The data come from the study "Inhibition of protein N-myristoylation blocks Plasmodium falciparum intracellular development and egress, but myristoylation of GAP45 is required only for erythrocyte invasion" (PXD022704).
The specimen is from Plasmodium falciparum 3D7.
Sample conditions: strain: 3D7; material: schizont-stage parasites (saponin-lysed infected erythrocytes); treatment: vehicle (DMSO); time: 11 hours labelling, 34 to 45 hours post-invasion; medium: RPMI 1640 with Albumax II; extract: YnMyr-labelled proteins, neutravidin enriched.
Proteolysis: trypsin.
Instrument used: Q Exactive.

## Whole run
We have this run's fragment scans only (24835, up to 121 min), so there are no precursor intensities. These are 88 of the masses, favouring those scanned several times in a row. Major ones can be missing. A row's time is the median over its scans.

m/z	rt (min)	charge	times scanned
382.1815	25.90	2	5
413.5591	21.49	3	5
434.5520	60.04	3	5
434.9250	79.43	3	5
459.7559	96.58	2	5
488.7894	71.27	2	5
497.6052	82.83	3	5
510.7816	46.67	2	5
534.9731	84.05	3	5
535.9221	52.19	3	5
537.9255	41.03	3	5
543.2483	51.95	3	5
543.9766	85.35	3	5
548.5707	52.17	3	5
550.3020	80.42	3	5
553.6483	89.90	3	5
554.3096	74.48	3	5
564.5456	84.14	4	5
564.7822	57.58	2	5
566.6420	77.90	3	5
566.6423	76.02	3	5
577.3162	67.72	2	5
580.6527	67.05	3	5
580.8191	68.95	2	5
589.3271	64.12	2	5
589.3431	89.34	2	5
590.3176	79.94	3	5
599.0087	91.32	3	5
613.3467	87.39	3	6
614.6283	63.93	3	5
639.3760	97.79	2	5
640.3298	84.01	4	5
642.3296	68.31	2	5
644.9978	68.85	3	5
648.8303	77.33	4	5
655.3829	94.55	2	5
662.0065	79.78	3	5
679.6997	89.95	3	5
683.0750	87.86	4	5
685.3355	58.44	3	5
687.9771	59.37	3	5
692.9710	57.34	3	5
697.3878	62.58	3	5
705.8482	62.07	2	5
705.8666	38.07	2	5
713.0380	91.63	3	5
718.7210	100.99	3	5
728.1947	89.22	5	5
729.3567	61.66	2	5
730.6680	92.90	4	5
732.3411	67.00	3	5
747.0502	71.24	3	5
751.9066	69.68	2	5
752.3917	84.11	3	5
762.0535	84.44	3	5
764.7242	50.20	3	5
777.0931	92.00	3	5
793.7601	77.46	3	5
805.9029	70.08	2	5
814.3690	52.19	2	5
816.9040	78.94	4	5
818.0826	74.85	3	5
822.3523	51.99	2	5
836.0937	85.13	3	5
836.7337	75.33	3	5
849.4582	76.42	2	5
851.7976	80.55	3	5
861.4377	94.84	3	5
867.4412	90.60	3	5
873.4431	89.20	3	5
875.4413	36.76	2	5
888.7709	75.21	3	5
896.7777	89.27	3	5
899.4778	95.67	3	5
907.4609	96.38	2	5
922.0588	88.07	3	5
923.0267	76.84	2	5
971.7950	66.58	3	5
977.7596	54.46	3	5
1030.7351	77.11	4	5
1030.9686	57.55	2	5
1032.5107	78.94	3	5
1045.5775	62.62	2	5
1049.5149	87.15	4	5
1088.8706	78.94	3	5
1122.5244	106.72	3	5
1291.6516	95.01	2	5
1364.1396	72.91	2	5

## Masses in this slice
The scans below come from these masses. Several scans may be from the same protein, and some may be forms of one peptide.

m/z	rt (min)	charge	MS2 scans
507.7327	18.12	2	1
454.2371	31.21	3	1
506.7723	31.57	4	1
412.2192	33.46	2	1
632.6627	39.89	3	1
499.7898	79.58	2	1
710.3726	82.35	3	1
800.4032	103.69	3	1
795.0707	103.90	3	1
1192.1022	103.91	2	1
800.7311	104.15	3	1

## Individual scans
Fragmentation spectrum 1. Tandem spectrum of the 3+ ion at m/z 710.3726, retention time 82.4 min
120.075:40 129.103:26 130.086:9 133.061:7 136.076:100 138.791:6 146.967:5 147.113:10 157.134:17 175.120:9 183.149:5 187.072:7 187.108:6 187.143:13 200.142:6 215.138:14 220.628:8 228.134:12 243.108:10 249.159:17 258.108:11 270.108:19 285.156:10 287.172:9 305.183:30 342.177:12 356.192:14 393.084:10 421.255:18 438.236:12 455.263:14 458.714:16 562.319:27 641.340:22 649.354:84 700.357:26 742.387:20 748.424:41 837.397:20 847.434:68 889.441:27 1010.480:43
Match: LRSDLDFYLEQVSSGIGTK picked at isotope +1 (prob. 90%)
Marked peaks: 129.103 = y1-H2O | 130.086 = y1-NH3 | 136.076 = imm. Y | 147.113 = y1 | 187.108 = VS internal | 200.142 = QV-CO internal | 228.134 = QV internal | 258.108 = EQ internal | 287.172 = y3-H2O | 305.183 = y3 | 562.319 = y6 | 641.340 = y12(2+) | 649.354 = y7 | 748.424 = y8 | 847.434 = b7

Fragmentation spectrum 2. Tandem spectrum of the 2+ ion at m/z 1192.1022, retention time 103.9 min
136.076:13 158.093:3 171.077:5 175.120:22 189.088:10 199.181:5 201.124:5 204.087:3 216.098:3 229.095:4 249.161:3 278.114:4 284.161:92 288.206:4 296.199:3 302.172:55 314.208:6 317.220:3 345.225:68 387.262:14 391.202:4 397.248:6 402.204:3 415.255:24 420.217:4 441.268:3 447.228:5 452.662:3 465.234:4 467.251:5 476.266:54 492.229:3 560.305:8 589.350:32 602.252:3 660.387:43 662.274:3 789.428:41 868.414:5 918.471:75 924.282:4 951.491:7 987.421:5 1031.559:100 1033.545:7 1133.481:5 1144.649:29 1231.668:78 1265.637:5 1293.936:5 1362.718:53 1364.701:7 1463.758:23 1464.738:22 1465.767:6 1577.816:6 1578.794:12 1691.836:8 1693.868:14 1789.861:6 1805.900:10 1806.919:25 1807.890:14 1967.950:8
Match: TSLLYNNNTMSIIEEALMGIR (prob. 99%)
Marked peaks: 136.076 = imm. Y | 158.093 = y1-NH3 | 171.077 = b2-H2O | 175.120 = y1 | 189.088 = b2 | 201.124 = SL internal | 216.098 = NT internal | 229.095 = NN internal | 278.114 = YN internal | 284.161 = b3-H2O | 288.206 = y2 | 296.199 = SLL-H2O internal | 302.172 = b3 | 314.208 = SLL internal | 345.225 = y3 | 387.262 = a4 | 397.248 = b4-H2O | 415.255 = b4 | 476.266 = y4 | 560.305 = b5-H2O | 589.350 = y5 | 660.387 = y6 | 789.428 = y7 | 918.471 = y8 | 1031.559 = y9 | 1144.649 = y10 | 1231.668 = y11 | 1362.718 = y12 | 1463.758 = y13 | 1577.816 = y14 | 1691.836 = y15 | 1805.900 = y16

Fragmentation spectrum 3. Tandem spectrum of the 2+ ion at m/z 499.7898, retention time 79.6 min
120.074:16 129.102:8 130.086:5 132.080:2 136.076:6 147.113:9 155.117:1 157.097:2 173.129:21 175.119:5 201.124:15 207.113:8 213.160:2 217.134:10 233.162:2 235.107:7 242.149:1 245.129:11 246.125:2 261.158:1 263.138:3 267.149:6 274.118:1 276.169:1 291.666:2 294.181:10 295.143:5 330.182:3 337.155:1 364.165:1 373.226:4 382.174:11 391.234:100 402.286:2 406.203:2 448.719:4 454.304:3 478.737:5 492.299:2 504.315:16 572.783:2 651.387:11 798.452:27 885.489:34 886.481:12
Match: ISFFLPFK (prob. 99%)
Marked peaks: 129.102 = y1-H2O | 130.086 = y1-NH3 | 147.113 = y1 | 173.129 = a2 | 201.124 = b2 | 207.113 = SF-CO internal | 217.134 = PF-CO internal | 235.107 = SF internal | 245.129 = PF internal | 261.158 = FL internal | 267.149 = FF-CO internal | 276.169 = y2-H2O | 294.181 = y2 | 295.143 = FF internal | 330.182 = b3-H2O | 364.165 = SFF-H2O internal | 373.226 = y3-H2O | 382.174 = SFF internal | 391.234 = y3 | 504.315 = y4 | 651.387 = y5 | 798.452 = y6 | 885.489 = y7

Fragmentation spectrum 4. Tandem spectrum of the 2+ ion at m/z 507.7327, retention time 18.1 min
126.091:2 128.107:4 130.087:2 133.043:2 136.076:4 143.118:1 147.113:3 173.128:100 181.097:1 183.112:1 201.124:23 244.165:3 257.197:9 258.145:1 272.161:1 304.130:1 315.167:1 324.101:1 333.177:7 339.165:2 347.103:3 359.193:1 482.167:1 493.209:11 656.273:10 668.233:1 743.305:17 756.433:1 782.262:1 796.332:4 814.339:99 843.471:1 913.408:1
Match: TVASYC[+57.0215]GEK (prob. 99%)
Marked peaks: 130.087 = y1-NH3 | 133.043 = imm. C(cam) | 136.076 = imm. Y | 147.113 = y1 | 173.128 = a2 | 183.112 = b2-H2O | 201.124 = b2 | 244.165 = a3 | 258.145 = y2-H2O | 272.161 = b3 | 315.167 = y3-H2O | 324.101 = YC[+57.0215] internal | 333.177 = y3 | 347.103 = C[+57.0215]GE internal | 359.193 = b4 | 493.209 = y4 | 656.273 = y5 | 743.305 = y6 | 796.332 = y7-H2O | 814.339 = y7 | 913.408 = y8

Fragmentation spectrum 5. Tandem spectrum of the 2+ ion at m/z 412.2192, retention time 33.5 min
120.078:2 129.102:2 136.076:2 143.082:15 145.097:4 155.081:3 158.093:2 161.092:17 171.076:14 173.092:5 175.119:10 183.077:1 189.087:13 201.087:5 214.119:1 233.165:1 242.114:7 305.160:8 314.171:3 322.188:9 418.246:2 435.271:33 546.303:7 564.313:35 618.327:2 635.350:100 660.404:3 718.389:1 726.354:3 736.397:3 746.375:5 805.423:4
Match: STAELFR (prob. 99%)
Marked peaks: 145.097 = TA-CO internal | 155.081 = TA-H2O internal | 158.093 = y1-NH3 | 161.092 = a2 | 171.076 = b2-H2O | 173.092 = TA internal | 175.119 = y1 | 183.077 = AE-H2O internal | 189.087 = b2 | 201.087 = AE internal | 242.114 = b3-H2O | 305.160 = y2-NH3 | 314.171 = AEL internal | 322.188 = y2 | 418.246 = y3-NH3 | 435.271 = y3 | 546.303 = y4-H2O | 564.313 = y4 | 618.327 = y5-NH3 | 635.350 = y5 | 718.389 = y6-H2O | 736.397 = y6

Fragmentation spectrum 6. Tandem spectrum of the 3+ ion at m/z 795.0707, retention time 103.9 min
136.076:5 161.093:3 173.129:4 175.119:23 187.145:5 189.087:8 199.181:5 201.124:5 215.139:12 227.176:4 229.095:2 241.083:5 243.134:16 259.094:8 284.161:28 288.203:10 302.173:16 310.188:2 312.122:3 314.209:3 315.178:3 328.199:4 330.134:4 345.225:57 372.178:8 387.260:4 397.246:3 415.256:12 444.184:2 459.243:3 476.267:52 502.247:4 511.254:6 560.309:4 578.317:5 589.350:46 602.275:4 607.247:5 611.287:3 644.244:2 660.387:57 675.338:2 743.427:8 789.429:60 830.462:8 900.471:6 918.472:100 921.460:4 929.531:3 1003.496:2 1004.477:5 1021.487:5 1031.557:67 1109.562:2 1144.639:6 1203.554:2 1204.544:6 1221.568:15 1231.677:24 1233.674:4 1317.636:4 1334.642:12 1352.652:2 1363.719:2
Same neutral mass as scan 2, at another charge and at about the same time. Recurring here: scan 2's y4, y5, y6, y7, y8, y9, y10 and y11.
Match: TSLLYNNNTMSIIEEALMGIR (prob. 99%)
Marked peaks: 136.076 = imm. Y | 161.093 = a2 | 173.129 = SL-CO internal | 175.119 = y1 | 189.087 = b2 | 199.181 = LL-CO internal | 201.124 = SL internal | 215.139 = IE-CO internal | 227.176 = LL internal | 229.095 = NN internal | 241.083 = EE-H2O internal | 243.134 = IE internal | 259.094 = EE internal | 284.161 = b3-H2O | 288.203 = y2 | 302.173 = b3 | 314.209 = SLL internal | 328.199 = y3-NH3 | 345.225 = y3 | 372.178 = IEE internal | 387.260 = a4 | 397.246 = b4-H2O | 415.256 = b4 | 444.184 = NNNT internal | 459.243 = y4-NH3 | 476.267 = y4 | 560.309 = b5-H2O | 578.317 = b5 | 589.350 = y5 | 660.387 = y6 | 675.338 = b6-NH3 | 789.429 = y7 | 900.471 = y8-H2O | 918.472 = y8 | 1004.477 = b9-NH3 | 1021.487 = b9 | 1031.557 = y9 | 1144.639 = y10 | 1221.568 = b11-H2O | 1231.677 = y11 | 1334.642 = b12-H2O | 1352.652 = b12

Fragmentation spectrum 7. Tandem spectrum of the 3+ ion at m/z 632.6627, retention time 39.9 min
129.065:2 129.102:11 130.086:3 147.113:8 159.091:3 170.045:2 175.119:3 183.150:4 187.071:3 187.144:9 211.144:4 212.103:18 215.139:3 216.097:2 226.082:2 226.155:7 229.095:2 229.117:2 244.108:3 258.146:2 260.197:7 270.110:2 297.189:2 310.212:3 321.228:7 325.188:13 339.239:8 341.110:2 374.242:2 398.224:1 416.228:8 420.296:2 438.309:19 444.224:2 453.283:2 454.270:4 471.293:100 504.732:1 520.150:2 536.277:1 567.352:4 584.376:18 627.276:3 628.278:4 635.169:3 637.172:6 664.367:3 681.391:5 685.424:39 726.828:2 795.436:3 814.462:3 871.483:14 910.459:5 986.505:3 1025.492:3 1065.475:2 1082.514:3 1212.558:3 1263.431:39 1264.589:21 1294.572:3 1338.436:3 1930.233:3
Match: KPLVENNDDGETLPNIK (prob. 99%)
Marked peaks: 129.102 = y1-H2O | 130.086 = y1-NH3 | 147.113 = y1 | 187.071 = GE internal | 187.144 = TL-CO internal | 211.144 = b4-NH3(2+) | 212.103 = PN internal | 215.139 = TL internal | 226.155 = b2 | 229.095 = NN internal | 229.117 = VE internal | 260.197 = y2 | 310.212 = PLV internal | 321.228 = b3-H2O | 325.188 = LPN internal | 339.239 = b3 | 374.242 = y3 | 398.224 = b7(2+) | 420.296 = b4-H2O | 438.309 = b4 | 453.283 = y4-H2O | 454.270 = y4-NH3 | 471.293 = y4 | 504.732 = b9-NH3(2+) | 567.352 = b5 | 584.376 = y5 | 664.367 = b6-NH3 | 681.391 = b6 | 685.424 = y6 | 795.436 = b7 | 814.462 = y7 | 871.483 = y8 | 910.459 = b8 | 986.505 = y9 | 1025.492 = b9 | 1065.475 = b10-NH3 | 1082.514 = b10 | 1294.572 = b12-H2O

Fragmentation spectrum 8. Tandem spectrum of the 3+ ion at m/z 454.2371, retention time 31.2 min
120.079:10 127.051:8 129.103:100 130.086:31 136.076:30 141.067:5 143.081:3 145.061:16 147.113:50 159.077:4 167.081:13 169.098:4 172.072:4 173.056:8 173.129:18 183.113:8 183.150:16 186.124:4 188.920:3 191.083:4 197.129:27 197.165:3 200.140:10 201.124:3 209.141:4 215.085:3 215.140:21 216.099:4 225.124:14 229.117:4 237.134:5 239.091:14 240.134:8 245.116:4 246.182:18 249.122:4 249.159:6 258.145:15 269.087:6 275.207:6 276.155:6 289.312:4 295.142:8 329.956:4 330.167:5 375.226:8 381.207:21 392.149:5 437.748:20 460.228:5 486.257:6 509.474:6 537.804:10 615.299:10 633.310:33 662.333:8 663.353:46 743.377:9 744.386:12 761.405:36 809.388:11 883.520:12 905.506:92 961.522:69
Match: DGNLSIKEEVEK (prob. 99%)
Marked peaks: 129.103 = y1-H2O | 130.086 = y1-NH3 | 145.061 = a2 | 147.113 = y1 | 173.056 = b2 | 258.145 = y2-H2O | 269.087 = b3-H2O | 276.155 = y2 | 375.226 = y3 | 381.207 = y6(2+) | 437.748 = y7(2+) | 486.257 = y4-H2O | 537.804 = y9(2+) | 615.299 = y5-H2O | 633.310 = y5 | 761.405 = y6 | 961.522 = y8

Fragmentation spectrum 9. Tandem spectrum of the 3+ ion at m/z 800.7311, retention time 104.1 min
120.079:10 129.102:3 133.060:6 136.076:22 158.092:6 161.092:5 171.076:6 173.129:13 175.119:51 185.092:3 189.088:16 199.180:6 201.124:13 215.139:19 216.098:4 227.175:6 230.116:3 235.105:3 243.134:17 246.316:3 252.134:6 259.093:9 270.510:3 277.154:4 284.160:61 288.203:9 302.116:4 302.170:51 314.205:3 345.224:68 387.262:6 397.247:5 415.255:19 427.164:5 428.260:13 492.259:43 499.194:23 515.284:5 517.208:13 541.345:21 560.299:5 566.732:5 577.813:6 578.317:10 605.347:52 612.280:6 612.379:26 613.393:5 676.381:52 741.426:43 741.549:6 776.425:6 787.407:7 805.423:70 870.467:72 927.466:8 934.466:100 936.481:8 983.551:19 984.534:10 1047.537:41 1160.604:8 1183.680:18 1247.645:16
Match: TSLLYNNN[+0.9840]TMSIIEEALM[+15.9949]GIR (prob. 40%); or TSLLYNN[+0.9840]NTMSIIEEALM[+15.9949]GIR (prob. 30%); or TSLLYN[+0.9840]NNTMSIIEEALM[+15.9949]GIR (prob. 20%)
Marked peaks for the first candidate: 136.076 = imm. Y | 158.092 = y1-NH3 | 161.092 = a2 | 171.076 = b2-H2O | 173.129 = SL-CO internal | 175.119 = y1 | 189.088 = b2 | 199.180 = LL-CO internal | 201.124 = SL internal | 215.139 = IE-CO internal | 227.175 = LL internal | 243.134 = IE internal | 259.093 = EE internal | 277.154 = LY internal | 284.160 = b3-H2O | 288.203 = y2 | 302.170 = b3 | 314.205 = SLL internal | 345.224 = y3 | 387.262 = a4 | 397.247 = b4-H2O | 415.255 = b4 | 428.260 = y4-CH4SO | 492.259 = y4 | 541.345 = y5-CH4SO | 578.317 = b5 | 605.347 = y5 | 612.379 = y6-CH4SO | 676.381 = y6 | 741.426 = y7-CH4SO | 787.407 = y7-H2O | 805.423 = y7 | 870.467 = y8-CH4SO | 934.466 = y8 | 983.551 = y9-CH4SO | 1047.537 = y9

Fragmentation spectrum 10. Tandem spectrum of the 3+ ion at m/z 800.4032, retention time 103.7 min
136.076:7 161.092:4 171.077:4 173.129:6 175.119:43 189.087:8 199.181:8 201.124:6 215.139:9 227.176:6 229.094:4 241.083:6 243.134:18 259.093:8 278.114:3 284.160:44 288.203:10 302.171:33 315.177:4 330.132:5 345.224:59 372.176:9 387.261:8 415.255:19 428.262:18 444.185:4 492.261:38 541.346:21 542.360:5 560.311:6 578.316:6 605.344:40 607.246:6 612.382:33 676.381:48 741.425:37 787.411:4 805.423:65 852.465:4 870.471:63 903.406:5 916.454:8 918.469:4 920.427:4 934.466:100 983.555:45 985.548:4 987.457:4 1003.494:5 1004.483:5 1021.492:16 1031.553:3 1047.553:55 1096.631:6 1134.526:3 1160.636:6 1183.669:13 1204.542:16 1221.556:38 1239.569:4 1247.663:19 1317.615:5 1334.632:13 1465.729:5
Compared with scan 6, this peptide measures about 16.00 Da heavier. The peaks in common include scan 6's b2, b3, b4, b5, b9, y1, y2 and y3. Moved by the same mass: that scan's y4 to 492.261, y5 to 605.344, y6 to 676.381, y7 to 805.423, y8 to 934.466.
Match: TSLLYNNNTMSIIEEALM[+15.9949]GIR (prob. 99%)
Marked peaks: 136.076 = imm. Y | 161.092 = a2 | 171.077 = b2-H2O | 173.129 = SL-CO internal | 175.119 = y1 | 189.087 = b2 | 199.181 = LL-CO internal | 201.124 = SL internal | 215.139 = IE-CO internal | 227.176 = LL internal | 229.094 = NN internal | 241.083 = EE-H2O internal | 243.134 = IE internal | 259.093 = EE internal | 278.114 = YN internal | 284.160 = b3-H2O | 288.203 = y2 | 302.171 = b3 | 330.132 = EEA internal | 345.224 = y3 | 372.176 = IEE internal | 387.261 = a4 | 415.255 = b4 | 428.262 = y4-CH4SO | 444.185 = NNNT internal | 492.261 = y4 | 541.346 = y5-CH4SO | 560.311 = b5-H2O | 578.316 = b5 | 605.344 = y5 | 612.382 = y6-CH4SO | 676.381 = y6 | 741.425 = y7-CH4SO | 787.411 = y7-H2O | 805.423 = y7 | 870.471 = y8-CH4SO | 916.454 = y8-H2O | 934.466 = y8 | 983.555 = y9-CH4SO | 1003.494 = b9-H2O | 1021.492 = b9 | 1047.553 = y9 | 1096.631 = y10-CH4SO | 1134.526 = b10-H2O | 1160.636 = y10 | 1183.669 = y11-CH4SO | 1221.556 = b11-H2O | 1239.569 = b11 | 1247.663 = y11 | 1334.632 = b12-H2O | 1465.729 = b13

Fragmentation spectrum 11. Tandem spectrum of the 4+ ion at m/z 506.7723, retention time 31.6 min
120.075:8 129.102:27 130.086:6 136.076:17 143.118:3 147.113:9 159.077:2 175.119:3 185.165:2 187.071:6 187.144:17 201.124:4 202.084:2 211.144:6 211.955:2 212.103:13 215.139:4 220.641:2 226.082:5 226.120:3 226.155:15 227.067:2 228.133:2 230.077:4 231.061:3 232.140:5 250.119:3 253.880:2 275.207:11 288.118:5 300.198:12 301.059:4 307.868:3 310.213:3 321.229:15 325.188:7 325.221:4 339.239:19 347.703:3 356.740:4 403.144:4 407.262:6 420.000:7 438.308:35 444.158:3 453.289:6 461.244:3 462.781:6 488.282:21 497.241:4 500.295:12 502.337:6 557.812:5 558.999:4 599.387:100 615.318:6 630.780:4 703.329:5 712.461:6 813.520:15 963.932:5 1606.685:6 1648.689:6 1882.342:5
Relative to scan 7, this peptide measures about 128.09 Da heavier. Shared peaks include that scan's b2, b3, b4 and y1. Moved by the same mass: that scan's y3 to 502.337 (y4 here), y4 to 599.387 (y5 here), y6 to 813.520 (y7 here).
Match: KPLVENNDDGETLPNIKK (prob. 99%)
Marked peaks: 129.102 = y1-H2O | 130.086 = y1-NH3 | 147.113 = y1 | 159.077 = GE-CO internal | 187.071 = GE internal | 187.144 = TL-CO internal | 202.084 = ND-CO internal | 211.144 = b4-NH3(2+) | 212.103 = PN internal | 215.139 = TL internal | 226.155 = b2 | 228.133 = NI internal | 230.077 = ND internal | 231.061 = DD internal | 275.207 = y2 | 288.118 = GET internal | 300.198 = y5(2+) | 310.213 = PLV internal | 321.229 = b3-H2O | 325.188 = LPN internal | 339.239 = b3 | 356.740 = y6(2+) | 403.144 = DGET internal | 407.262 = y7(2+) | 438.308 = b4 | 462.781 = y8-H2O(2+) | 500.295 = y9(2+) | 502.337 = y4 | 557.812 = y10(2+) | 599.387 = y5 | 615.318 = y11(2+) | 813.520 = y7

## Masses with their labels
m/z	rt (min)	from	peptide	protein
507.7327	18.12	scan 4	TVASYC[+57.0215]GEK	PF3D7_0523000
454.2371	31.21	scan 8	DGNLSIKEEVEK	PF3D7_0523000
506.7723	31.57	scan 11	KPLVENNDDGETLPNIKK	PF3D7_0523000
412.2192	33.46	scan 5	STAELFR	PF3D7_0523000
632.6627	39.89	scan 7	KPLVENNDDGETLPNIK	PF3D7_0523000
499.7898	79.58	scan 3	ISFFLPFK	PF3D7_0523000
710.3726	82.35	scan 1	LRSDLDFYLEQVSSGIGTK picked at isotope +1	PF3D7_0523000
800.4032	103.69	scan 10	TSLLYNNNTMSIIEEALM[+15.9949]GIR	PF3D7_0523000
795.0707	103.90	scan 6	TSLLYNNNTMSIIEEALMGIR	PF3D7_0523000
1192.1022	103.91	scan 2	TSLLYNNNTMSIIEEALMGIR	PF3D7_0523000
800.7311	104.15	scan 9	TSLLYNNN[+0.9840]TMSIIEEALM[+15.9949]GIR (uncertain)	PF3D7_0523000

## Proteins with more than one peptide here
- Scans 1, 2, 3, 4, 5, 6, 7, 8, 9, 10 and 11: 8 peptides of Multidrug resistance protein 1 (PF3D7_0523000, Q7K6A5). These scans cover residues 10-21, 27-33, 40-47, 151-169, 222-251 and 360-377 of its 1419 residues.